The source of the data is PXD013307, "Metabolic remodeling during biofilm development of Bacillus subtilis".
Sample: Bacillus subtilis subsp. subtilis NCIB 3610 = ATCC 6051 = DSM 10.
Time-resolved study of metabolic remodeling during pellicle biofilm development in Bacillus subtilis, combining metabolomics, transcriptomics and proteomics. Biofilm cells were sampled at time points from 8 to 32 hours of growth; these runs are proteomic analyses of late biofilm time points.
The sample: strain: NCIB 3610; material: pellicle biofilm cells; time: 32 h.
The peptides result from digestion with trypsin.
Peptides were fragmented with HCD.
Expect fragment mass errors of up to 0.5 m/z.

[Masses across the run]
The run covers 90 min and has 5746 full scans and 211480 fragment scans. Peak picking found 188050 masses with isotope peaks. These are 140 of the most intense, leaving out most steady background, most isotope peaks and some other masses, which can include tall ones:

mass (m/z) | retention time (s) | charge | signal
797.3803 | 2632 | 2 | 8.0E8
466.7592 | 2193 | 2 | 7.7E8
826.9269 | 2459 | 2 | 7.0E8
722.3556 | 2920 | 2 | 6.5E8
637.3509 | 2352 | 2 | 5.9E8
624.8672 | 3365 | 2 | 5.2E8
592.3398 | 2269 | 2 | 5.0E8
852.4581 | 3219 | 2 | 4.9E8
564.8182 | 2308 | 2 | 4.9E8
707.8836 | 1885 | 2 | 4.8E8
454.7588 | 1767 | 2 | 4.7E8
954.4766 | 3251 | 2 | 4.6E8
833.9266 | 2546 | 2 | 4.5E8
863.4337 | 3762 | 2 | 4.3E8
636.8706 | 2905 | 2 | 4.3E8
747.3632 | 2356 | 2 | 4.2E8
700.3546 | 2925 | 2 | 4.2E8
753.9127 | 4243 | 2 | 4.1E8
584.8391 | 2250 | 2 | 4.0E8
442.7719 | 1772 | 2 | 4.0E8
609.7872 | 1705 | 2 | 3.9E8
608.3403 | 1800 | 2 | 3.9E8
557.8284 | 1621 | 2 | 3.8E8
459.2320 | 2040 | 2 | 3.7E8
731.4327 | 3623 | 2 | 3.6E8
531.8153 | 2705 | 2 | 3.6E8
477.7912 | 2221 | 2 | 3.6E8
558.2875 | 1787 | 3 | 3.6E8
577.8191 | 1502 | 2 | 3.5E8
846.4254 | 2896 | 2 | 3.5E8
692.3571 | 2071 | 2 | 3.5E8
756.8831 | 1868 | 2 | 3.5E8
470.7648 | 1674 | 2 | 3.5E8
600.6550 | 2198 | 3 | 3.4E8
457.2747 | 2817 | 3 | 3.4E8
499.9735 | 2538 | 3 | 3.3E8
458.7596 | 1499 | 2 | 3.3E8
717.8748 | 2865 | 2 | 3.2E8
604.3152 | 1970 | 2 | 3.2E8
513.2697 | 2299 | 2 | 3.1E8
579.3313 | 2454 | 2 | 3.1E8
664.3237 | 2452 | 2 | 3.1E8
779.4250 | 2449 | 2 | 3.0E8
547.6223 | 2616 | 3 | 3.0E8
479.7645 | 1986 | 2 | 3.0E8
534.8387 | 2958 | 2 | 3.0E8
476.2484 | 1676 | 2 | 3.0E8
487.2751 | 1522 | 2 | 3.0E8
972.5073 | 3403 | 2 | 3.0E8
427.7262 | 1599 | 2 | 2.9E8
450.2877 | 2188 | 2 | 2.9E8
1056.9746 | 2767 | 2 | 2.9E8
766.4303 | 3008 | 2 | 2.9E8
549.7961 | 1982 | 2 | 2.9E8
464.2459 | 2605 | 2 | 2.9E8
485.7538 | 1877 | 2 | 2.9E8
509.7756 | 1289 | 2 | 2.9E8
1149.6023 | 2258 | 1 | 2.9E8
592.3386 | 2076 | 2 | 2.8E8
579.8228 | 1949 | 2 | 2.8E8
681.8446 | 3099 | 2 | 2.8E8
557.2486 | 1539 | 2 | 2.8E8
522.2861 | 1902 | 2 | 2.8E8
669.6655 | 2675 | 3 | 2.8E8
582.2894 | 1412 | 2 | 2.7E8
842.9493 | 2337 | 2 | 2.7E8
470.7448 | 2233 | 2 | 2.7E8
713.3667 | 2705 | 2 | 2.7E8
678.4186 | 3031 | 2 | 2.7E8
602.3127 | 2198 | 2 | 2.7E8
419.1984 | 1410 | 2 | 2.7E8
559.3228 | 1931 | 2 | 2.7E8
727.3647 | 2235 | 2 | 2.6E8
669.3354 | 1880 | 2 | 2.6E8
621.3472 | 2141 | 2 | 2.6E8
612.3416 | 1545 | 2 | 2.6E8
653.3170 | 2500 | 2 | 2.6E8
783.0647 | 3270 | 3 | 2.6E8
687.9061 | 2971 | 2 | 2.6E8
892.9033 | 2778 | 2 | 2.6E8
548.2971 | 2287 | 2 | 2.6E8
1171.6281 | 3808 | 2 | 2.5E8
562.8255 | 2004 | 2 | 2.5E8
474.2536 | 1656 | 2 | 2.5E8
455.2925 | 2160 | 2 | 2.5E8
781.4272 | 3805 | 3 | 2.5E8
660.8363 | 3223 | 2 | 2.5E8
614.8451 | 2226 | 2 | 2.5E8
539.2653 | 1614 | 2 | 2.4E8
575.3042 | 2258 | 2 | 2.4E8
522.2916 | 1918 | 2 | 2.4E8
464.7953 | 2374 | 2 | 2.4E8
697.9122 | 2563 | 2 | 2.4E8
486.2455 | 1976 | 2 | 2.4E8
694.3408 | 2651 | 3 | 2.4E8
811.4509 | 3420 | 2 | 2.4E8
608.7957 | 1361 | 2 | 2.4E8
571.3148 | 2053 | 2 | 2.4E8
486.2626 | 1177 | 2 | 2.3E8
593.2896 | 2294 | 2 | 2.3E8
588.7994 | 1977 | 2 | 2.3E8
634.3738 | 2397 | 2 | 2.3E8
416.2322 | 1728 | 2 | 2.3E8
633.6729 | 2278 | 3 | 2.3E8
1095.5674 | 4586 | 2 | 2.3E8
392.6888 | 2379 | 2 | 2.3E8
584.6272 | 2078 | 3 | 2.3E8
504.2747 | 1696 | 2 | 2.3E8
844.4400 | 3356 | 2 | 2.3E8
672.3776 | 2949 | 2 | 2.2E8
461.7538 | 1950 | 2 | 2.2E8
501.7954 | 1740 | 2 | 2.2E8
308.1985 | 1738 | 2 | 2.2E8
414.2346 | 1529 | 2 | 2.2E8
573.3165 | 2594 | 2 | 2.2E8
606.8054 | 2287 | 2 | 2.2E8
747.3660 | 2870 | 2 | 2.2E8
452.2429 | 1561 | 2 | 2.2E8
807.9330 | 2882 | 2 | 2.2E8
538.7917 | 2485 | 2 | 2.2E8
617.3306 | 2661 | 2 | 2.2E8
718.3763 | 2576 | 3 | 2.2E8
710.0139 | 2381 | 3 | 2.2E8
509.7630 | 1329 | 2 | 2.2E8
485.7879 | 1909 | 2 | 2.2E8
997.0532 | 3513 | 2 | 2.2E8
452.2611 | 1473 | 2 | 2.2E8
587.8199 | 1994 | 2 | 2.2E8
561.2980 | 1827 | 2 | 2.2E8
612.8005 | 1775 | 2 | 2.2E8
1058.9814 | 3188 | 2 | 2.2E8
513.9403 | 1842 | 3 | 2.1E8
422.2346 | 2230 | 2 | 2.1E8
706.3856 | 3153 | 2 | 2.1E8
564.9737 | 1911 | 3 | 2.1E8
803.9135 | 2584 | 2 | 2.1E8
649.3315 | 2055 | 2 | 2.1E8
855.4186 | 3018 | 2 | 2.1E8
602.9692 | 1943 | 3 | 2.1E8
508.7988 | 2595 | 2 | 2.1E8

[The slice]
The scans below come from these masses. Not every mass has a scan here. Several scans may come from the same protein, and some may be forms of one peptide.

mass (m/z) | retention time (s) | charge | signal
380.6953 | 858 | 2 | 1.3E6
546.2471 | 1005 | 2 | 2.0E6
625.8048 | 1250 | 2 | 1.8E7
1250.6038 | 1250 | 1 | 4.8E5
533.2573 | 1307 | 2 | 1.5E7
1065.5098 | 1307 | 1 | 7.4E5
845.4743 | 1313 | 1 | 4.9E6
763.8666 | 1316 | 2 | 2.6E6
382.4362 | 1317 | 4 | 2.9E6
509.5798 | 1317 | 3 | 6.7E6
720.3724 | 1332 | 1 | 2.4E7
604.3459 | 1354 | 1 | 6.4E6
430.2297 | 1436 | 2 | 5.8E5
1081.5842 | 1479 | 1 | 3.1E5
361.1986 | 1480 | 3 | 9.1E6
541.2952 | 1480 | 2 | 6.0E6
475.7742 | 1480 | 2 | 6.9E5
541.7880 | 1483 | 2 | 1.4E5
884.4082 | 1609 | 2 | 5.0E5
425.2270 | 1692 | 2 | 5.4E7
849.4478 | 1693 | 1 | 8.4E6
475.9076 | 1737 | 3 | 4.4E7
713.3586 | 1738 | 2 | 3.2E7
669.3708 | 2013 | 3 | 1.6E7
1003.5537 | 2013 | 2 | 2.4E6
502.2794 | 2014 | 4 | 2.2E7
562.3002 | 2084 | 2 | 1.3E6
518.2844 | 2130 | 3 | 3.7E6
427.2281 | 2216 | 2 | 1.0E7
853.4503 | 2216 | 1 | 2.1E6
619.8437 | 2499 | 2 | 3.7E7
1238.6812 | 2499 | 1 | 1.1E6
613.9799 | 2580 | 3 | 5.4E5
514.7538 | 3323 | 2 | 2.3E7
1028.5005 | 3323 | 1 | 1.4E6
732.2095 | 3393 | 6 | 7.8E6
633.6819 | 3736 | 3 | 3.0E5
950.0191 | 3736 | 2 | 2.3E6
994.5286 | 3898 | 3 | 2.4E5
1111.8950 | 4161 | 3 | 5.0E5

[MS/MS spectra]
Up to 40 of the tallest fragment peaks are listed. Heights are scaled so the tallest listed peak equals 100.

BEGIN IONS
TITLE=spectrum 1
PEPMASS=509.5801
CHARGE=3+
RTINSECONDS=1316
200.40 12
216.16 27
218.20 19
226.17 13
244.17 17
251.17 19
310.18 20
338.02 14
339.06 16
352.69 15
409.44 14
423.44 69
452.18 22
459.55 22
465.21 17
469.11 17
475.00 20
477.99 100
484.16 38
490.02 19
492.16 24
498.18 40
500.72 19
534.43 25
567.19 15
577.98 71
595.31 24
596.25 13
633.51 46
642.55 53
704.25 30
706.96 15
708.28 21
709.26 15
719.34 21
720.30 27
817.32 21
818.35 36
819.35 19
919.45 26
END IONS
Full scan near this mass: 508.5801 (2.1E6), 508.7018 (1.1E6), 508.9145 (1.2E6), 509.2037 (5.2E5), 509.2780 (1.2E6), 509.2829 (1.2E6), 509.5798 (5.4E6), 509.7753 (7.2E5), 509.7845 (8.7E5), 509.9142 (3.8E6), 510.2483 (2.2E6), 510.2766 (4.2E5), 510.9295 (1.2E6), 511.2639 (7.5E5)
Annotated peaks: 218.20 y2; 452.18 y4; 567.19 y5; 704.25 y6; 352.69 y6++; 817.32 y7; 409.44 y7++; 477.99 y8++; 534.43 y9++; 577.98 y10++; 642.55 y11++; 706.96 y12++; 244.17 b2; 216.16 a2
Shortlist:
1. NEESIHLHDAYAK	99%

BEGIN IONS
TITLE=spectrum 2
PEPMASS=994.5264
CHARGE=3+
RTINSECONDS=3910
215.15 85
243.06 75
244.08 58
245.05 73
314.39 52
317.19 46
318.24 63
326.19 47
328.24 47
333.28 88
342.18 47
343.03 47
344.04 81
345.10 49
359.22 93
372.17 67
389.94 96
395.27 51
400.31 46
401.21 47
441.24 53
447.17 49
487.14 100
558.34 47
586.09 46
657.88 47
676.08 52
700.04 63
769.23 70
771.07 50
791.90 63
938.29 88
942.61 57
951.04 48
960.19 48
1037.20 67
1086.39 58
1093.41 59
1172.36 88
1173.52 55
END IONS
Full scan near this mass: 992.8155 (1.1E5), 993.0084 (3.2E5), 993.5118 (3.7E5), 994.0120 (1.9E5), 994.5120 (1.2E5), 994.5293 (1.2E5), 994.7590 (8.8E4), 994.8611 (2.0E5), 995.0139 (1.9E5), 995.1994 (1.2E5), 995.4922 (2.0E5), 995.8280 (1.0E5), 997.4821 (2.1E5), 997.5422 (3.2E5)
Annotated peaks: 395.27 y3; 938.29 y8; 1172.36 y10; 700.04 y12++; 942.61 y16++; 215.15 b2; 344.04 b3; 791.90 b13++; 1173.52 y10 M+1
Shortlist:
1. LTELLQVYHQNGWILSFSSLQQFTK with an M+1 precursor	30%

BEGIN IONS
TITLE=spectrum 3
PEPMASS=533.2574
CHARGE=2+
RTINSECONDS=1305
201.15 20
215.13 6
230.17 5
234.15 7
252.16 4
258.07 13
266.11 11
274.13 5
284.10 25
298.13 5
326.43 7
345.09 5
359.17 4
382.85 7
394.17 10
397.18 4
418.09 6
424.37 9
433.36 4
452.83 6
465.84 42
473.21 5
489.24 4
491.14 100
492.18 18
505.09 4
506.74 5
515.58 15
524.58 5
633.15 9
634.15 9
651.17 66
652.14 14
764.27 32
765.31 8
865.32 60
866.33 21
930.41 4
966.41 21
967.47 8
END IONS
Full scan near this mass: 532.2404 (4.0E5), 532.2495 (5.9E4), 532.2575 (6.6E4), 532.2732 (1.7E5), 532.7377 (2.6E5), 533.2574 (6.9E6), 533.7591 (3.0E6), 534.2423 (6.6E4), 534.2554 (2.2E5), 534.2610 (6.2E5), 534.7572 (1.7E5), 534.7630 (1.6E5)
Annotated peaks: 234.15 y2; 394.17 y3; 491.14 y4; 651.17 y5; 764.27 y6; 382.85 y6++; 865.32 y7; 433.36 y7++; 966.41 y8; 201.15 b2; 473.21 y4-H2O; 633.15 y5-H2O; 634.15 y5-NH3; 424.37 y7-H2O++; 284.10 b3-H2O; 397.18 b4-H2O; 274.13 a3; 492.18 y4 M+1; 652.14 y5 M+1; 765.31 y6 M+1; 866.33 y7 M+1; 967.47 y8 M+1
Shortlist:
1. VTTLC(cam)PC(cam)SK	99%

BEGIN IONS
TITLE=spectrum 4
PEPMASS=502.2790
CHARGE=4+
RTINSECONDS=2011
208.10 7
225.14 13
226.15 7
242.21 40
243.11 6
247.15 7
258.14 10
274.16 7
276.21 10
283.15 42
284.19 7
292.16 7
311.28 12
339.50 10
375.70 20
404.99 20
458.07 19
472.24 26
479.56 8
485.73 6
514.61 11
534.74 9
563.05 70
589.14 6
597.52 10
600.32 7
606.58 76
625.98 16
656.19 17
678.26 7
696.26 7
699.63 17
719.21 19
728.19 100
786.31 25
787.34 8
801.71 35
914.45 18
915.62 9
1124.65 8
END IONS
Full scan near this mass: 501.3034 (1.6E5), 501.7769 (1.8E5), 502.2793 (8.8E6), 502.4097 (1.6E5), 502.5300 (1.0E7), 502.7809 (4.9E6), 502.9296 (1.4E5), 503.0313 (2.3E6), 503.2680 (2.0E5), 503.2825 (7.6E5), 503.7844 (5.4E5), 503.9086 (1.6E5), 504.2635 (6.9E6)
Annotated peaks: 276.21 y2; 472.24 y4; 600.32 y5; 786.31 y7; 914.45 y8; 458.07 y8++; 514.61 y9++; 1124.65 y10; 563.05 y10++; 375.70 y10+++; 606.58 y11++; 656.19 y12++; 699.63 y13++; 728.19 y14++; 485.73 y14+++; 801.71 y15++; 534.74 y15+++; 589.14 y16+++; 242.21 b2; 696.26 b6; 258.14 y2-H2O; 597.52 y11-H2O++; 225.14 b2-NH3; 678.26 b6-H2O; 404.99 b3 or y11+++; 787.34 y7 M+1; 915.62 y8 M+1
Shortlist:
1. LQYFGSVSPIKGEKPVEK	99%

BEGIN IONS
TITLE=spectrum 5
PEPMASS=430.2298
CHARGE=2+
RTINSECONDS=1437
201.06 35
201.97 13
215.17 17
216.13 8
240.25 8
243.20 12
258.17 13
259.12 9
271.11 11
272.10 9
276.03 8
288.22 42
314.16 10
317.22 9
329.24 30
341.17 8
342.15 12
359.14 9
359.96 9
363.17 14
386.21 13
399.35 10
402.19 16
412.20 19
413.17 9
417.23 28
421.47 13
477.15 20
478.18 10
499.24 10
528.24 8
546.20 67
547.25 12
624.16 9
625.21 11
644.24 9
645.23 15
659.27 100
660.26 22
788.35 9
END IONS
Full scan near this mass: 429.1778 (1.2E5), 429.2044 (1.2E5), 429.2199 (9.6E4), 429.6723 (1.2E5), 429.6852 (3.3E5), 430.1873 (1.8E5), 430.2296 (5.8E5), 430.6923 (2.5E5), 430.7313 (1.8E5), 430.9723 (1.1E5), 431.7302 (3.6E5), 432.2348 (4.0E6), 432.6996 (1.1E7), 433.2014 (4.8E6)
Annotated peaks: 288.22 y2; 417.23 y3; 546.20 y4; 659.27 y5; 788.35 y6; 201.06 b2; 314.16 b3; 271.11 y2-NH3; 528.24 y4-H2O; 421.47 precursor-H2O++; 547.25 y4 M+1; 660.26 y5 M+1
Shortlist:
1. AEIEEIR	90%

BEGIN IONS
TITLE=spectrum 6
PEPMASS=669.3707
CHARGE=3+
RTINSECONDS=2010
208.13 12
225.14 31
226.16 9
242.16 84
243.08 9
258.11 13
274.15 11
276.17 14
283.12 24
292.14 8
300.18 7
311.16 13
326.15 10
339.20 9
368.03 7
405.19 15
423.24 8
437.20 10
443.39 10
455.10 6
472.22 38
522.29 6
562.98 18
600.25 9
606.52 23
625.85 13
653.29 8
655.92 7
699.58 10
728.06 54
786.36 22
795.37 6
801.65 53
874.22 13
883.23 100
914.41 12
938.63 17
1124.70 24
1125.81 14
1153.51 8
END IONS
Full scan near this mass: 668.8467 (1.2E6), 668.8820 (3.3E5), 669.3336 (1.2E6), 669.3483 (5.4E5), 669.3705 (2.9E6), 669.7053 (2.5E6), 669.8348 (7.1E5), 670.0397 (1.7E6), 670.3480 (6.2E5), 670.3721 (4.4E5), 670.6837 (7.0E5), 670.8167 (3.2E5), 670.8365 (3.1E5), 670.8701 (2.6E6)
Same neutral mass as scan 4, at another charge and at about the same time. The peaks in common include that scan's y8, y10, y10++, y11++, y12++, y13++, y14++ and y15++.
Annotated peaks: 276.17 y2; 472.22 y4; 600.25 y5; 786.36 y7; 914.41 y8; 1124.70 y10; 562.98 y10++; 606.52 y11++; 655.92 y12++; 699.58 y13++; 728.06 y14++; 801.65 y15++; 883.23 y16++; 242.16 b2; 405.19 b3; 795.37 b7; 258.11 y2-H2O; 455.10 y4-NH3; 225.14 b2-NH3; 1125.81 y10 M+1
Shortlist:
1. LQYFGSVSPIKGEKPVEK	99%

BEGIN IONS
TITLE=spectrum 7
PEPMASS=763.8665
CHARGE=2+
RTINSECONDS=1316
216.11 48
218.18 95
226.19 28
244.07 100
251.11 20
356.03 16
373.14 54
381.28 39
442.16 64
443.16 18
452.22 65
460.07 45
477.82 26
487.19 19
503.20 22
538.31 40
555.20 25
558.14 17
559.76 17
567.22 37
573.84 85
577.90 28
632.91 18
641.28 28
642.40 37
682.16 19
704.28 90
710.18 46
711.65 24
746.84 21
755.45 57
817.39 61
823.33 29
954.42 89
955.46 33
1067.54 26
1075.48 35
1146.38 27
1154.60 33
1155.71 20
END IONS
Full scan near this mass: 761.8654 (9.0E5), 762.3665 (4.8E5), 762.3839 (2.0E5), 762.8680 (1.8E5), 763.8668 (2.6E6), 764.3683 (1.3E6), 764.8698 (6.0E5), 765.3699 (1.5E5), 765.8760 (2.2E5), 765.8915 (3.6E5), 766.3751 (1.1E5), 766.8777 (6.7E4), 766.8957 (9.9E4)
Same neutral mass as scan 1, at another charge and at about the same time. Shared peaks include that scan's y2, y4, y5, y6, y7, y8++, y10++ and y11++.
Annotated peaks: 218.18 y2; 381.28 y3; 452.22 y4; 567.22 y5; 704.28 y6; 817.39 y7; 954.42 y8; 477.82 y8++; 1067.54 y9; 1154.60 y10; 577.90 y10++; 642.40 y11++; 244.07 b2; 373.14 b3; 460.07 b4; 710.18 b6; 823.33 b7; 1075.48 b9; 538.31 b9++; 1146.38 b10; 573.84 b10++; 226.19 b2-H2O; 356.03 b3-NH3; 442.16 b4-H2O; 555.20 b5-H2O; 216.11 a2; 955.46 y8 M+1; 1155.71 y10 M+1
Shortlist:
1. NEESIHLHDAYAK	99%

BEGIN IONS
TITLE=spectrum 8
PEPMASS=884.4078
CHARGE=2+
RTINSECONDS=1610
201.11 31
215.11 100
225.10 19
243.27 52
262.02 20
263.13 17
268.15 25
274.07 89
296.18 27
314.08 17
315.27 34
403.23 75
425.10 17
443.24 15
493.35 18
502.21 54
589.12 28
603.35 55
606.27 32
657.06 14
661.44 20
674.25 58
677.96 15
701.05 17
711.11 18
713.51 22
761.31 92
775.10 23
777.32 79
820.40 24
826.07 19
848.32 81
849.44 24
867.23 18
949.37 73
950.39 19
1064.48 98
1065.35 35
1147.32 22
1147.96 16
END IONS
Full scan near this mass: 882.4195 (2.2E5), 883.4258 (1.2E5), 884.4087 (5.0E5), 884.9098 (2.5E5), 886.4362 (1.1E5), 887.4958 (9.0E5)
Annotated peaks: 274.07 y2; 403.23 y3; 502.21 y4; 603.35 y5; 674.25 y6; 761.31 y7; 848.32 y8; 949.37 y9; 1064.48 y10; 606.27 y11++; 314.08 b3; 443.24 b4; 225.10 b2-H2O; 296.18 b3-H2O; 425.10 b4-H2O; 1147.32 b11-H2O; 215.11 a2; 849.44 y8 M+1; 950.39 y9 M+1; 1065.35 y10 M+1
Shortlist:
1. ELAENM(ox)DTSSATVEVR	99%

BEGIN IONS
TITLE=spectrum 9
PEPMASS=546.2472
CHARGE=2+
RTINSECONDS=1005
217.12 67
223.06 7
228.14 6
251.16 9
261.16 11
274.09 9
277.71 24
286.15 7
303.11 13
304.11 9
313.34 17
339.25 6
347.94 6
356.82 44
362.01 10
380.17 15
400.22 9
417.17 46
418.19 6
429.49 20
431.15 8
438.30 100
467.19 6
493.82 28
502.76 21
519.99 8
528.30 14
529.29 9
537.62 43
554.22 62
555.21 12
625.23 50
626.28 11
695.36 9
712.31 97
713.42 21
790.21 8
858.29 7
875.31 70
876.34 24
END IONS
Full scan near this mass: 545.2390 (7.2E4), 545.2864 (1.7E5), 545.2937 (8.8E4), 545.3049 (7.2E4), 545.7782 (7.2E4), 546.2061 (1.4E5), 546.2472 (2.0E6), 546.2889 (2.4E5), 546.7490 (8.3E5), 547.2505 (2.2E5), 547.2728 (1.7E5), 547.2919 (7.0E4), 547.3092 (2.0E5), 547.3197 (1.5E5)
Annotated peaks: 303.11 y2; 417.17 y3; 554.22 y4; 277.71 y4++; 625.23 y5; 313.34 y5++; 712.31 y6; 356.82 y6++; 875.31 y7; 438.30 y7++; 502.76 y8++; 217.12 b2; 380.17 b3; 467.19 b4; 286.15 y2-NH3; 400.22 y3-NH3; 695.36 y6-NH3; 858.29 y7-NH3; 493.82 y8-H2O++; 362.01 b3-H2O; 537.62 precursor-H2O++; 418.19 y3 M+1; 555.21 y4 M+1; 626.28 y5 M+1; 713.42 y6 M+1; 876.34 y7 M+1
Shortlist:
1. SEYSAHNQR	99%

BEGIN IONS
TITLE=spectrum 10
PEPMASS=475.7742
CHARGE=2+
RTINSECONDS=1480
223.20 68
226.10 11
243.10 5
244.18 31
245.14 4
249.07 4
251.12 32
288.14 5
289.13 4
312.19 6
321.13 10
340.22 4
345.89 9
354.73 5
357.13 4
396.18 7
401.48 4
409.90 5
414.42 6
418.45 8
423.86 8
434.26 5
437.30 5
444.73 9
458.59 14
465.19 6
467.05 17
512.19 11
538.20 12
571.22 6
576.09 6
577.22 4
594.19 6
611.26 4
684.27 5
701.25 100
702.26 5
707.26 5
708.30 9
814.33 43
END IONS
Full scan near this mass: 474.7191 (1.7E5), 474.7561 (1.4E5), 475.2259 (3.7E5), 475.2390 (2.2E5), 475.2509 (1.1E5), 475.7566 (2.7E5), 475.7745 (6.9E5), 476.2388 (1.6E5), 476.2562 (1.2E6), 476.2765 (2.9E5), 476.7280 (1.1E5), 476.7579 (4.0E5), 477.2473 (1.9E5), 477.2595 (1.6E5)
Annotated peaks: 244.18 y2; 357.13 y3; 571.22 y5; 708.30 y6; 243.10 b2; 594.19 b5; 707.26 b6; 340.22 y3-NH3; 576.09 b5-H2O; 226.10 y2-H2O or b2-NH3
Shortlist:
1. NQHTLLPK	99%

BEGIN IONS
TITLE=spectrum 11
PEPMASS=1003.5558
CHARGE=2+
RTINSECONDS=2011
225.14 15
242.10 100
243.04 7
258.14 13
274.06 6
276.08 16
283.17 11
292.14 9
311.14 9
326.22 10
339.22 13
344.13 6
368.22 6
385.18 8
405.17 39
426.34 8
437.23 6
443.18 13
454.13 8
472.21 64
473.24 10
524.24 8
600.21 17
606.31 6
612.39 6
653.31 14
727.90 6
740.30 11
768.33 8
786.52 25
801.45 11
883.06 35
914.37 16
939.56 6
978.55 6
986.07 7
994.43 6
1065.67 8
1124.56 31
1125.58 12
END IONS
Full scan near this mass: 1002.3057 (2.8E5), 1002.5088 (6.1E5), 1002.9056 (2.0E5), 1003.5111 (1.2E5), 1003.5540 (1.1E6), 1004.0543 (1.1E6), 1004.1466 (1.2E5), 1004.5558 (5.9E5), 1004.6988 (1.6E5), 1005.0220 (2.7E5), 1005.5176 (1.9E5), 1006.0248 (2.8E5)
Same neutral mass as scan 6, at another charge and at about the same time. Recurring here: scan 6's y5, y7, y8, y10, y11++, y14++, y15++ and y16++.
Annotated peaks: 276.08 y2; 472.21 y4; 600.21 y5; 786.52 y7; 914.37 y8; 1124.56 y10; 606.31 y11++; 727.90 y14++; 801.45 y15++; 883.06 y16++; 242.10 b2; 405.17 b3; 258.14 y2-H2O; 454.13 y4-H2O; 768.33 y7-H2O; 225.14 b2-NH3; 524.24 a4; 994.43 precursor-H2O++; 473.24 y4 M+1; 1125.58 y10 M+1
Shortlist:
1. LQYFGSVSPIKGEKPVEK	99%

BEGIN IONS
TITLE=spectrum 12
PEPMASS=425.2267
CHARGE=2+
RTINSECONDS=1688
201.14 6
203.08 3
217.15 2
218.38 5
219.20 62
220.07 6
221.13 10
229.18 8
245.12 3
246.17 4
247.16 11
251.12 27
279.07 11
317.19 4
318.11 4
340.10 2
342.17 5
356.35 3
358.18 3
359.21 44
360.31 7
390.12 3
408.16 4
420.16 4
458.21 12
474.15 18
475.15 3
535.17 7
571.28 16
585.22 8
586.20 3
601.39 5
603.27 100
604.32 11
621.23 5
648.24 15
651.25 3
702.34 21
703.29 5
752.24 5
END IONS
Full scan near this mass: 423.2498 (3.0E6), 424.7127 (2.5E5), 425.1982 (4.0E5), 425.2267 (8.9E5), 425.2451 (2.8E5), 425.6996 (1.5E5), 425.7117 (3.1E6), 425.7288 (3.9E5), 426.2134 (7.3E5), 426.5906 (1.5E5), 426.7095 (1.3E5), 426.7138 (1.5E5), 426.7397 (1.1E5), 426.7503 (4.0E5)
Annotated peaks: 246.17 y2; 359.21 y3; 474.15 y4; 603.27 y5; 702.34 y6; 247.16 b2; 342.17 y3-NH3; 585.22 y5-H2O; 358.18 b3-H2O; 219.20 a2; 360.31 y3 M+1; 475.15 y4 M+1; 703.29 y6 M+1
Shortlist:
1. FVEDLAR	95%

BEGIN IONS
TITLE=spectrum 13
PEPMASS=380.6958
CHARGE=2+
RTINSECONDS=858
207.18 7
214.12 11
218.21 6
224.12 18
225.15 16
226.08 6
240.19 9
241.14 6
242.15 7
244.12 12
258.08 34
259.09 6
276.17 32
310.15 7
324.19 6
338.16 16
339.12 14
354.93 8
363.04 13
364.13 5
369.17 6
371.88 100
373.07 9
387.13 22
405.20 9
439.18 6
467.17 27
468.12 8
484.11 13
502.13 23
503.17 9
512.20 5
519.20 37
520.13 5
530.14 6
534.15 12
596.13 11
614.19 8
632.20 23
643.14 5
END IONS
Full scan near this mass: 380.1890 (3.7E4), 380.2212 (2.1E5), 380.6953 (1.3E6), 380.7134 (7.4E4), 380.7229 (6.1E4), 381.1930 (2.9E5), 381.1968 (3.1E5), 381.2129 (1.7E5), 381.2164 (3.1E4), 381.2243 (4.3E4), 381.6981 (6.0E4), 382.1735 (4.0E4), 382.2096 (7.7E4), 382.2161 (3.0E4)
Annotated peaks: 276.17 y2; 632.20 y5; 244.12 b3; 258.08 y2-H2O; 467.17 b5-H2O; 596.13 b6-H2O; 371.88 precursor-H2O++
Shortlist:
1. AGDQIEK	80%

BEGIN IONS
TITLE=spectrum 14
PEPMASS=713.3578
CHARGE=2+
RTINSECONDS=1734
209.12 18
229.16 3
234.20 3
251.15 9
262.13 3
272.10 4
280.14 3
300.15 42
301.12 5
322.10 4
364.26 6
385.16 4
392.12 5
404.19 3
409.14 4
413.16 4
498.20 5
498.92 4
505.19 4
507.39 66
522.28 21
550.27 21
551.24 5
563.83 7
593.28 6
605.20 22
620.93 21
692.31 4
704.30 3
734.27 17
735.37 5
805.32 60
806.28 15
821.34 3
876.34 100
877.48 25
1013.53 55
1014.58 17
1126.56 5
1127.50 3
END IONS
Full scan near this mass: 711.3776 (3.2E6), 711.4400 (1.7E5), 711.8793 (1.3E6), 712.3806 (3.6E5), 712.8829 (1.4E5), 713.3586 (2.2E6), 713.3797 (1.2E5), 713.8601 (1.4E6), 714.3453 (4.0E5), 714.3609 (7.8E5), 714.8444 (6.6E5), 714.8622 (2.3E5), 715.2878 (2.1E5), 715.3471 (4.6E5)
Annotated peaks: 404.19 y4; 605.20 y6; 734.27 y7; 805.32 y8; 876.34 y9; 1013.53 y10; 507.39 y10++; 1126.56 y11; 563.83 y11++; 300.15 b3; 413.16 b4; 550.27 b5; 692.31 b7; 821.34 b8; 229.16 y2-NH3; 498.20 y10-H2O++; 272.10 a3; 385.16 a4; 522.28 a5; 593.28 a6; 704.30 precursor-H2O++; 551.24 b5 M+1; 735.37 y7 M+1; 806.28 y8 M+1; 877.48 y9 M+1; 1014.58 y10 M+1; 1127.50 y11 M+1
Shortlist:
1. ADLLHAAESNASAR	99%

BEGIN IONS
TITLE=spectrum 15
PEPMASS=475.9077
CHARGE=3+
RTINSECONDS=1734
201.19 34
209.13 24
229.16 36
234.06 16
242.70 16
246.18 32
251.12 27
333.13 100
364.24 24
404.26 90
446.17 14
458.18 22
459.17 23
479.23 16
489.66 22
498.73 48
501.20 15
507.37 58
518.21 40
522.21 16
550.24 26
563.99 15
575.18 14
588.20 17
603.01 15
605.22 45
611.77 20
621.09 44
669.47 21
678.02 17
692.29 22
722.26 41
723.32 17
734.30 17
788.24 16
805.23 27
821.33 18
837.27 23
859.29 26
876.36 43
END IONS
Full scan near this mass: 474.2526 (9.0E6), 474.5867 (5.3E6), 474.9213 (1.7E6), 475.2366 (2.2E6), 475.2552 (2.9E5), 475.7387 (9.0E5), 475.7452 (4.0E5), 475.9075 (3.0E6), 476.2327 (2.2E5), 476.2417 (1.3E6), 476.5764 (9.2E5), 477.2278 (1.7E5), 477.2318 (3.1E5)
The same neutral mass as scan 14, at another charge and at about the same time. Shared peaks include scan 14's b8, y4, y6, y7, y8, y9, y10++ and y11++.
Annotated peaks: 246.18 y2; 333.13 y3; 404.26 y4; 518.21 y5; 605.22 y6; 734.30 y7; 805.23 y8; 876.36 y9; 507.37 y10++; 563.99 y11++; 678.02 y13++; 550.24 b5; 692.29 b7; 821.33 b8; 501.20 y5-NH3; 588.20 y6-NH3; 859.29 y9-NH3; 522.21 a5
Shortlist:
1. ADLLHAAESNASAR	99%

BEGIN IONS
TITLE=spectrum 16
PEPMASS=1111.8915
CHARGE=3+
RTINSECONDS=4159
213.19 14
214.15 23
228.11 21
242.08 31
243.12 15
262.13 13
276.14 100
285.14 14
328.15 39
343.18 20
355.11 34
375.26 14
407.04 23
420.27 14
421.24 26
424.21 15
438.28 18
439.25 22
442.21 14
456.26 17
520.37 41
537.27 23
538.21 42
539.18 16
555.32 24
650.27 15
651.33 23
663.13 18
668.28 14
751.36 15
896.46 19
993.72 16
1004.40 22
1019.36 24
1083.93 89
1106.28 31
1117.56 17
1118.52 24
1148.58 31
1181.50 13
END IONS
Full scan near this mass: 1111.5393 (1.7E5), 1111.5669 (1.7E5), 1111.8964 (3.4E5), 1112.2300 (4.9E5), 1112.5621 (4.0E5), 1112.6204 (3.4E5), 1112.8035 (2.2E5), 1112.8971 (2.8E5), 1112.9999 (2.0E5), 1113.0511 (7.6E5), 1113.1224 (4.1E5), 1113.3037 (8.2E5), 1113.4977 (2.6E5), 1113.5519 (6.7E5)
Annotated peaks: 276.14 y2; 896.46 y7; 1181.50 y10; 538.21 y14+++; 1083.93 y19++; 242.08 b2; 355.11 b3; 456.26 b4; 555.32 b5; 668.28 b6; 520.37 b9++; 438.28 b4-H2O; 439.25 b4-NH3; 537.27 b5-H2O; 651.33 b6-NH3; 1117.56 b20-H2O++; 214.15 a2
Shortlist:
1. QLLTVLEIEEPELNTIMADVADEYRGDTR	90%

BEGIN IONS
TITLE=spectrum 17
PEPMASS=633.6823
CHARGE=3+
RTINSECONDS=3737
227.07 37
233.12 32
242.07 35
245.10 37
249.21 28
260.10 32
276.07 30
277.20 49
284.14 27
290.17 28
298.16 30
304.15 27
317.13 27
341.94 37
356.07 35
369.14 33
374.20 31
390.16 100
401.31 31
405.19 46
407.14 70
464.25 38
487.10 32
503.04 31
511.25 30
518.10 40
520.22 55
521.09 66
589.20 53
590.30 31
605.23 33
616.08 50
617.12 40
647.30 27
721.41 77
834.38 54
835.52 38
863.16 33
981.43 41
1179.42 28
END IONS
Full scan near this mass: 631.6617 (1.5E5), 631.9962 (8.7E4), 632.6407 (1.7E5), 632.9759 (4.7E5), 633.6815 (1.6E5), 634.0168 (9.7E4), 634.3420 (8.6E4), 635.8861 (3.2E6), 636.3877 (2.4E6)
Annotated peaks: 260.10 y2; 317.13 y3; 464.25 y4; 721.41 y6; 834.38 y7; 981.43 y8; 1179.42 y10; 298.16 b3; 518.10 b5; 242.07 y2-H2O
Shortlist:
1. AILYGTTPTFLEQFGLK	99%

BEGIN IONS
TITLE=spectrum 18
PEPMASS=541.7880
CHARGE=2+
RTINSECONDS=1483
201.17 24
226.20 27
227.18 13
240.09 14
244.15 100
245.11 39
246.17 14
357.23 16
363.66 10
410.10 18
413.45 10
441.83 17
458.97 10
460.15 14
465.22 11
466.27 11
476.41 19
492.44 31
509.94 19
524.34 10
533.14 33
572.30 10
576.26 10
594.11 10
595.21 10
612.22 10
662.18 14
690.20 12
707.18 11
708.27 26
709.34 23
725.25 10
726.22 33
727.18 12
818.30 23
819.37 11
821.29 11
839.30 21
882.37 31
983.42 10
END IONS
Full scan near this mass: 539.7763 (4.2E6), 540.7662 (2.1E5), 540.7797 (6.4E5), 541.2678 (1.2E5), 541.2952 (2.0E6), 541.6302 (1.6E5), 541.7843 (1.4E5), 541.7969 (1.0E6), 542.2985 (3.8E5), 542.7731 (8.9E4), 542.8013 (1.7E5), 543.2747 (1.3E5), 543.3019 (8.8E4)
Annotated peaks: nothing assigned
Shortlist: unidentified

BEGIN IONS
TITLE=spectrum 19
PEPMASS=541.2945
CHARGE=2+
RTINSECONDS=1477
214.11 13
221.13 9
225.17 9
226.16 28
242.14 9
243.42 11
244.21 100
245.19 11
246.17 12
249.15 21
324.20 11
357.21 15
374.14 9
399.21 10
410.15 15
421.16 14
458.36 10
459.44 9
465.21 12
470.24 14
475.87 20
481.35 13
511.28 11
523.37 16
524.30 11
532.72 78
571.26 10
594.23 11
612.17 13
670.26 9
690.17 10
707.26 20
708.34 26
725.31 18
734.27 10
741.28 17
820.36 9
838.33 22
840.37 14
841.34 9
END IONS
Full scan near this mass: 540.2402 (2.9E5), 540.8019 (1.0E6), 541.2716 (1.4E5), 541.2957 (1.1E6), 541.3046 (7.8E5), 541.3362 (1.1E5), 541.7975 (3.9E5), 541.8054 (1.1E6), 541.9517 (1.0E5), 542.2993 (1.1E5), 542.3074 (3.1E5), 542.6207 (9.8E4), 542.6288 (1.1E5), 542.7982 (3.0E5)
Compared with scan 10, this peptide measures about 131.04 Da heavier. The peaks in common include that scan's y2, y3, y5 and y6. Moved by the same mass: scan 10's b2 to 374.14 (b3 here), b5 to 725.31 (b6 here), b6 to 838.33 (b7 here).
Annotated peaks: 244.21 y2; 357.21 y3; 470.24 y4; 571.26 y5; 708.34 y6; 475.87 y8++; 246.17 b2; 374.14 b3; 511.28 b4; 612.17 b5; 725.31 b6; 838.33 b7; 226.16 y2-H2O; 594.23 b5-H2O; 707.26 b6-H2O; 820.36 b7-H2O; 532.72 precursor-H2O++
Shortlist:
1. MNQHTLLPK	99%

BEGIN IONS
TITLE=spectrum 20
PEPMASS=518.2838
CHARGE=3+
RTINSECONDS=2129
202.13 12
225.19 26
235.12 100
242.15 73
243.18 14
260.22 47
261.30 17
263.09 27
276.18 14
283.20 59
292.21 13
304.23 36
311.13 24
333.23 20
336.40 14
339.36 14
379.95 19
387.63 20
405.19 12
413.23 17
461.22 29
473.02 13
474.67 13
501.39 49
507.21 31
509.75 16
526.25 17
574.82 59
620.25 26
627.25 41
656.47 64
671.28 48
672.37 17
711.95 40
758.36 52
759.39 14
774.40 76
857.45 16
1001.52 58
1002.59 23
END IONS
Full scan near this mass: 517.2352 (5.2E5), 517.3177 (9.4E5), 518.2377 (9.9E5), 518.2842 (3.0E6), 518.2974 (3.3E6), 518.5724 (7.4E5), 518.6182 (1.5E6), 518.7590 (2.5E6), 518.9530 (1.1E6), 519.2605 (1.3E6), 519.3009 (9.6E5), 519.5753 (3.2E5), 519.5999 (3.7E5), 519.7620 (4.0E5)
Relative to scan 4, this peptide measures about 453.26 Da lighter. Recurring here: that scan's b2 and y2. Moved by the same mass, divided by the ion's charge: that scan's y7 to 333.23 (y3 here), y8 to 461.22 (y4 here), y10 to 671.28 (y6 here), y10++ to 336.40 (y6++ here), y11++ to 379.95 (y7++ here).
Annotated peaks: 276.18 y2; 333.23 y3; 461.22 y4; 671.28 y6; 336.40 y6++; 758.36 y7; 379.95 y7++; 857.45 y8; 473.02 y9++; 1001.52 y10; 501.39 y10++; 574.82 y11++; 656.47 y12++; 242.15 b2; 405.19 b3; 225.19 b2-NH3; 672.37 y6 M+1; 759.39 y7 M+1; 1002.59 y10 M+1
Shortlist:
1. LQYFGSVSPIKGEK	99%

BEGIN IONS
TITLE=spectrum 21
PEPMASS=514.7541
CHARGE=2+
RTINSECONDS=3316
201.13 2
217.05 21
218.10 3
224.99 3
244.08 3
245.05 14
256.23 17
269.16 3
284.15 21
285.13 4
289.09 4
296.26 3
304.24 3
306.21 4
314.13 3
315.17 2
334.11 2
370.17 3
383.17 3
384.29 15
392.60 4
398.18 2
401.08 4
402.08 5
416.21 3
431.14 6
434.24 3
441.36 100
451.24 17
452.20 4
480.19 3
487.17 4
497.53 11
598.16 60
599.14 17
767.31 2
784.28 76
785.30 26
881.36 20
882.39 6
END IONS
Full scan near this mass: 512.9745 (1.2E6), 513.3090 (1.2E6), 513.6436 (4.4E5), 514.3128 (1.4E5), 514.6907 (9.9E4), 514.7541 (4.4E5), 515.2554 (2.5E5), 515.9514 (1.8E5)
Annotated peaks: 304.24 y2; 451.24 y3; 598.16 y4; 784.28 y5; 392.60 y5++; 881.36 y6; 441.36 y6++; 245.05 b2; 431.14 b3; 434.24 y3-NH3; 767.31 y5-NH3; 217.05 a2; 452.20 y3 M+1; 599.14 y4 M+1; 785.30 y5 M+1; 882.39 y6 M+1
Shortlist:
1. FPWFFER	99%

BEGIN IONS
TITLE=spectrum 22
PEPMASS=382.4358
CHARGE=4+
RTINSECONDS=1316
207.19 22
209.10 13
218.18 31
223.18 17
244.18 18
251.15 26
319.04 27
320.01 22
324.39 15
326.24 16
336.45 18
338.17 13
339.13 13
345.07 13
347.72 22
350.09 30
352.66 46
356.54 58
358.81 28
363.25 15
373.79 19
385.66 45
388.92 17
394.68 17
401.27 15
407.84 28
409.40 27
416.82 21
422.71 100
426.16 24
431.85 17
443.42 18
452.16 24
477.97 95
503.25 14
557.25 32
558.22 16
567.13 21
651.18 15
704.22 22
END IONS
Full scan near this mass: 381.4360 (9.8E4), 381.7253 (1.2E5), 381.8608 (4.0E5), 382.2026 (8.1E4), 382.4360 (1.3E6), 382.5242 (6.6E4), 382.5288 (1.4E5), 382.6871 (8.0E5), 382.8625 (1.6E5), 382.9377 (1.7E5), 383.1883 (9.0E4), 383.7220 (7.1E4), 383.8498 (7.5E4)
Same neutral mass as scan 7, in a different charge state and at about the same time. Shared peaks include scan 7's b2, y2, y4, y5, y6 and y8++.
Annotated peaks: 218.18 y2; 452.16 y4; 567.13 y5; 704.22 y6; 352.66 y6++; 409.40 y7++; 477.97 y8++; 356.54 y9+++; 385.66 y10+++; 244.18 b2; 345.07 a3
Shortlist:
1. NEESIHLHDAYAK	99%

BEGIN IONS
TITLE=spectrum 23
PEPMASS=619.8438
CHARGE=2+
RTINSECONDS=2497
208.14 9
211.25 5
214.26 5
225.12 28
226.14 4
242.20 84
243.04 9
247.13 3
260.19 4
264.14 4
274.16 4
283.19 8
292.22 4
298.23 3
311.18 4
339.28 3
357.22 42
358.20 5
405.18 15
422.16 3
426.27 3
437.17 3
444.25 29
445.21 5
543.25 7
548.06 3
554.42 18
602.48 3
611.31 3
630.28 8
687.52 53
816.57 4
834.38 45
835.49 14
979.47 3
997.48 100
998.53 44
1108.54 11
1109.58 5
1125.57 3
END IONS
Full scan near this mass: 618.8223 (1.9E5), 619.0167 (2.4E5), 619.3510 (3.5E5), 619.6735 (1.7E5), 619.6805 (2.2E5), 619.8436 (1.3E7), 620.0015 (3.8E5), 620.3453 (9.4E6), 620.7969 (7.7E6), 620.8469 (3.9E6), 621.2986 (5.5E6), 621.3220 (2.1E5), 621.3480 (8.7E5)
Against scan 20, this peptide measures about 314.16 Da lighter. Shared peaks include scan 20's b2 and b3. Shifted by that mass: that scan's y6 to 357.22 (y3 here), y7 to 444.25 (y4 here), y8 to 543.25 (y5 here), y10 to 687.52 (y7 here).
Annotated peaks: 260.19 y2; 357.22 y3; 444.25 y4; 543.25 y5; 630.28 y6; 687.52 y7; 834.38 y8; 997.48 y9; 1125.57 y10; 242.20 b2; 405.18 b3; 339.28 y3-H2O; 426.27 y4-H2O; 816.57 y8-H2O; 1108.54 y10-NH3; 554.42 y10-H2O++; 225.12 b2-NH3; 214.26 a2; 358.20 y3 M+1; 445.21 y4 M+1; 835.49 y8 M+1; 998.53 y9 M+1; 1109.58 y10-NH3 M+1
Shortlist:
1. LQYFGSVSPIK	99%

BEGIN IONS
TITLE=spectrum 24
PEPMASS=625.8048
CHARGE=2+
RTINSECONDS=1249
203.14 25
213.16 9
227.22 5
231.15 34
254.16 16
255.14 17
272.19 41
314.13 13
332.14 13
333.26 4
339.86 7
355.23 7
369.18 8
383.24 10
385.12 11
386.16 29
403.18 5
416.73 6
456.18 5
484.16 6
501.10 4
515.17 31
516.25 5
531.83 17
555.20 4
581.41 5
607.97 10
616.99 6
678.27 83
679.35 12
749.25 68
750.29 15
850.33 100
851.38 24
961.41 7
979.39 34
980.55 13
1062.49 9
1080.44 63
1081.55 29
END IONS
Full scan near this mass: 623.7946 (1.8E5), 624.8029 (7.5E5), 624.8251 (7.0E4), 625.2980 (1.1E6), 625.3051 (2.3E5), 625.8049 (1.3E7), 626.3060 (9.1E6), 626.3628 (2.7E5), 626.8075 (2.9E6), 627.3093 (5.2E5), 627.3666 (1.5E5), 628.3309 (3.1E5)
Annotated peaks: 386.16 y3; 515.17 y4; 678.27 y5; 339.86 y5++; 749.25 y6; 850.33 y7; 979.39 y8; 1080.44 y9; 255.14 y2-NH3; 369.18 y3-NH3; 416.73 y7-H2O++; 1062.49 y9-H2O; 531.83 y9-H2O++; 581.41 y10-H2O++; 383.24 b4-H2O; 484.16 b5-H2O; 555.20 b6-H2O; 254.16 b3-H2O or y2-H2O; 272.19 y2 or b3; 616.99 precursor-H2O++; 516.25 y4 M+1; 679.35 y5 M+1; 750.29 y6 M+1; 851.38 y7 M+1; 980.55 y8 M+1; 1081.55 y9 M+1
Shortlist:
1. AVTETAYENPR	99%

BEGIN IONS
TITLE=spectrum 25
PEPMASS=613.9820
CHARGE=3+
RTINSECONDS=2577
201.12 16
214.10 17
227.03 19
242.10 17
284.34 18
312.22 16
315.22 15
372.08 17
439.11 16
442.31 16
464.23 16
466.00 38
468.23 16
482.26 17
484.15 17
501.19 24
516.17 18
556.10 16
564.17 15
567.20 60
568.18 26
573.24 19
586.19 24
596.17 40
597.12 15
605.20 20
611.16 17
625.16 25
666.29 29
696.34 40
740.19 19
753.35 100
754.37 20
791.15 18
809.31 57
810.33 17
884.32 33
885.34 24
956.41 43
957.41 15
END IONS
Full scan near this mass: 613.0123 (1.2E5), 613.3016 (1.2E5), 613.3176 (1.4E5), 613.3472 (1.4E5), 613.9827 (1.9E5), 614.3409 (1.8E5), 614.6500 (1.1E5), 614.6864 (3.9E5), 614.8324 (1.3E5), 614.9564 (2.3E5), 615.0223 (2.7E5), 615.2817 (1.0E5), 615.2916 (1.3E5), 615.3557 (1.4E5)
Annotated peaks: 466.00 y3; 567.20 y4; 284.34 y4++; 666.29 y5; 753.35 y6; 884.32 y7; 516.17 y8++; 573.24 y9++; 242.10 b3; 696.34 b7; 809.31 b8; 956.41 b9; 214.10 a3; 568.18 y4 M+1; 754.37 y6 M+1; 810.33 b8 M+1; 885.34 y7 M+1; 957.41 b9 M+1
Shortlist:
1. AGLMHADIFMSVTYRK	99%

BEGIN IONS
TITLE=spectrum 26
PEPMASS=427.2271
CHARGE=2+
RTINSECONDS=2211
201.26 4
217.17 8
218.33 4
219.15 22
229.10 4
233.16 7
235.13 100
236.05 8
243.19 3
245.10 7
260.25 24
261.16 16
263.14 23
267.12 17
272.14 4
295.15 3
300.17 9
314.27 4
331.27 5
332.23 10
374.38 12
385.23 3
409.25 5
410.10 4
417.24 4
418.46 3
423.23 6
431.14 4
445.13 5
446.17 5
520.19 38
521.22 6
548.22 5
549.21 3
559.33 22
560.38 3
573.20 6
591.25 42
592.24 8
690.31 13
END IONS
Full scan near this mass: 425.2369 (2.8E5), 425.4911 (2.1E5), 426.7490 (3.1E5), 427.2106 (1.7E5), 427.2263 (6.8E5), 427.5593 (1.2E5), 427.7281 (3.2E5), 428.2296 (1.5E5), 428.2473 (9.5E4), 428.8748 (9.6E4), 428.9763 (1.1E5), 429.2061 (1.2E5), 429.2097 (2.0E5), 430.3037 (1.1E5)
Annotated peaks: 260.25 y2; 423.23 y3; 520.19 y4; 591.25 y5; 263.14 b2; 431.14 b4; 243.19 y2-NH3; 245.10 b2-H2O; 235.13 a2; 521.22 y4 M+1; 592.24 y5 M+1
Shortlist:
1. DFAPYLK	98%

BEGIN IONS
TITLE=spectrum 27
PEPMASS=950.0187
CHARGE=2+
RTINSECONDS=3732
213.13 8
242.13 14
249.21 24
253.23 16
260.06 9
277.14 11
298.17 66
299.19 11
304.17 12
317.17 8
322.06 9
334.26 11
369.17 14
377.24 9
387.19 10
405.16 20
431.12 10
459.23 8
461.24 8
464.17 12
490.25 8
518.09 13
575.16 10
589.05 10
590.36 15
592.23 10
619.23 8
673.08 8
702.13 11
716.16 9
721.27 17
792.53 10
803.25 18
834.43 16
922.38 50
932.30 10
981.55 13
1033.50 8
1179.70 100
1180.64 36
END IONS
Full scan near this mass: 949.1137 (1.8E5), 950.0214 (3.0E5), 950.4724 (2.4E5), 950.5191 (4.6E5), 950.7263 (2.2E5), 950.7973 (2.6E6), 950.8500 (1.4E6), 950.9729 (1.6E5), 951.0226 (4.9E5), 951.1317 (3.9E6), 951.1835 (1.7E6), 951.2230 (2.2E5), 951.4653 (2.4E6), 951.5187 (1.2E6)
Same neutral mass as scan 17, in a different charge state and at about the same time. Shared peaks include scan 17's b5, y2, y3, y4, y6, y7, y8 and y10.
Annotated peaks: 260.06 y2; 317.17 y3; 464.17 y4; 592.23 y5; 721.27 y6; 834.43 y7; 981.55 y8; 1179.70 y10; 590.36 y10++; 298.17 b3; 461.24 b4; 518.09 b5; 619.23 b6; 242.13 y2-H2O; 575.16 y5-NH3; 792.53 y14-H2O++; 490.25 a5; 1180.64 y10 M+1
Shortlist:
1. AILYGTTPTFLEQFGLK	99%

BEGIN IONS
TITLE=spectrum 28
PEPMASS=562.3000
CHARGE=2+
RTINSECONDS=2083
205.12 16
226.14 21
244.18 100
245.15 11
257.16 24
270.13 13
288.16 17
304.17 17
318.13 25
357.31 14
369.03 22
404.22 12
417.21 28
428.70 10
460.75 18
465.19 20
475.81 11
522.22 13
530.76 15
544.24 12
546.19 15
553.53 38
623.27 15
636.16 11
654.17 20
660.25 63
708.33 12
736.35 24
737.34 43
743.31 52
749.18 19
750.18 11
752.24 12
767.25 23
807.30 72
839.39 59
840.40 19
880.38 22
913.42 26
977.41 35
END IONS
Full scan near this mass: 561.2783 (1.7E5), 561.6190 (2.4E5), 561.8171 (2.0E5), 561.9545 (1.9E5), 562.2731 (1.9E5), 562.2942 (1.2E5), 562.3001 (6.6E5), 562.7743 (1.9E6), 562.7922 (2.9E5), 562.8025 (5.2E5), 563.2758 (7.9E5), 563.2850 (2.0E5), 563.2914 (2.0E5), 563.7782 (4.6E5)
Compared with scan 19, the neutral mass is about 42.01 Da heavier. The peaks in common include scan 19's y2, y3, y6 and y8++. Moved by the same mass: scan 19's b2 to 288.16, b5 to 654.17, b6 to 767.25, b7 to 880.38.
Annotated peaks: 244.18 y2; 357.31 y3; 708.33 y6; 475.81 y8++; 288.16 b2; 654.17 b5; 767.25 b6; 880.38 b7; 977.41 b8; 226.14 y2-H2O; 270.13 b2-H2O; 636.16 b5-H2O; 749.18 b6-H2O; 553.53 precursor-H2O++; 750.18 b6-H2O M+1
Shortlist:
1. (ac)-MNQHTLLPK	99%

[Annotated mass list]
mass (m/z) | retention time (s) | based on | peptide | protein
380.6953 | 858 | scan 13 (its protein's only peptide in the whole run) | AGDQIEK (uncertain) | yngHB, if the peptide is right (rests on one peptide)
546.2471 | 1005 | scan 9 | SEYSAHNQR | folE2
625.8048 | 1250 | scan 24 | AVTETAYENPR | folE2
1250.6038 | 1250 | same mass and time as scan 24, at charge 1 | AVTETAYENPR | folE2
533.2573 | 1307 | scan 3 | VTTLC(cam)PC(cam)SK | folE2
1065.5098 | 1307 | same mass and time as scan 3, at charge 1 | VTTLC(cam)PC(cam)SK | folE2
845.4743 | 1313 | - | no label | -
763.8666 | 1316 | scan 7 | NEESIHLHDAYAK | folE2
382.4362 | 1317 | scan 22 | NEESIHLHDAYAK | folE2
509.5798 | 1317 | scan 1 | NEESIHLHDAYAK | folE2
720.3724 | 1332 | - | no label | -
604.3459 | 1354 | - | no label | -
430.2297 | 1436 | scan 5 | AEIEEIR | scpB
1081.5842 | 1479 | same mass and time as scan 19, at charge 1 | MNQHTLLPK | folE2
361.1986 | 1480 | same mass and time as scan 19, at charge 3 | MNQHTLLPK | folE2
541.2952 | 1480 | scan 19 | MNQHTLLPK | folE2
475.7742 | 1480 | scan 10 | NQHTLLPK | folE2
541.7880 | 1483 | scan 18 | no label | -
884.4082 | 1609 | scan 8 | ELAENM(ox)DTSSATVEVR | folE2
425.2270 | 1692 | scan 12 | FVEDLAR | folE2
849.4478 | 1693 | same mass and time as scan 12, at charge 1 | FVEDLAR | folE2
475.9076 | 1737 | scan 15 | ADLLHAAESNASAR | folE2
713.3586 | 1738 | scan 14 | ADLLHAAESNASAR | folE2
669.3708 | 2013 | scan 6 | LQYFGSVSPIKGEKPVEK | folE2
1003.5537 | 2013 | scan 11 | LQYFGSVSPIKGEKPVEK | folE2
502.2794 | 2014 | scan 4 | LQYFGSVSPIKGEKPVEK | folE2
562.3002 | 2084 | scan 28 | (ac)-MNQHTLLPK | folE2
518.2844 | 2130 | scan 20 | LQYFGSVSPIKGEK | folE2
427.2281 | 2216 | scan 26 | DFAPYLK | scpB
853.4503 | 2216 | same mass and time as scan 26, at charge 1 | DFAPYLK | scpB
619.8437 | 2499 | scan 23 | LQYFGSVSPIK | folE2
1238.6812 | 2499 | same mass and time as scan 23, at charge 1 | LQYFGSVSPIK | folE2
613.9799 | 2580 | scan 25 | AGLMHADIFMSVTYRK | folE2
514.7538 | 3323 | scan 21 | FPWFFER | folE2
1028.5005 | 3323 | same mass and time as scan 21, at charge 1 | FPWFFER | folE2
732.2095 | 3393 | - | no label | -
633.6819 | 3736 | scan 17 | AILYGTTPTFLEQFGLK | scpB
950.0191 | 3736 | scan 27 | AILYGTTPTFLEQFGLK | scpB
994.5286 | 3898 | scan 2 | LTELLQVYHQNGWILSFSSLQQFTK with an M+1 precursor (only a guess) | folE2, if the peptide is right
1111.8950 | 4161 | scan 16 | QLLTVLEIEEPELNTIMADVADEYRGDTR | scpB

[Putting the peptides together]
- Scans 1, 3, 4, 6, 7, 8, 9, 10, 11, 12, 14, 15, 19, 20, 21, 22, 23, 24, 25 and 28: 14 peptides of GTP cyclohydrolase FolE2 (folE2, P94398). These scans cover residues 1-9, 14-31, 120-142, 150-165, 179-187, 190-198, 219-232, 244-261 and 282-294 of its 304 residues. Scan 2 may belong here too.
- Scans 5, 16, 17, 26 and 27: 4 peptides of Segregation and condensation protein B (scpB, P35155). These scans cover residues 28-56, 74-80, 110-116 and 145-161 of its 197 residues.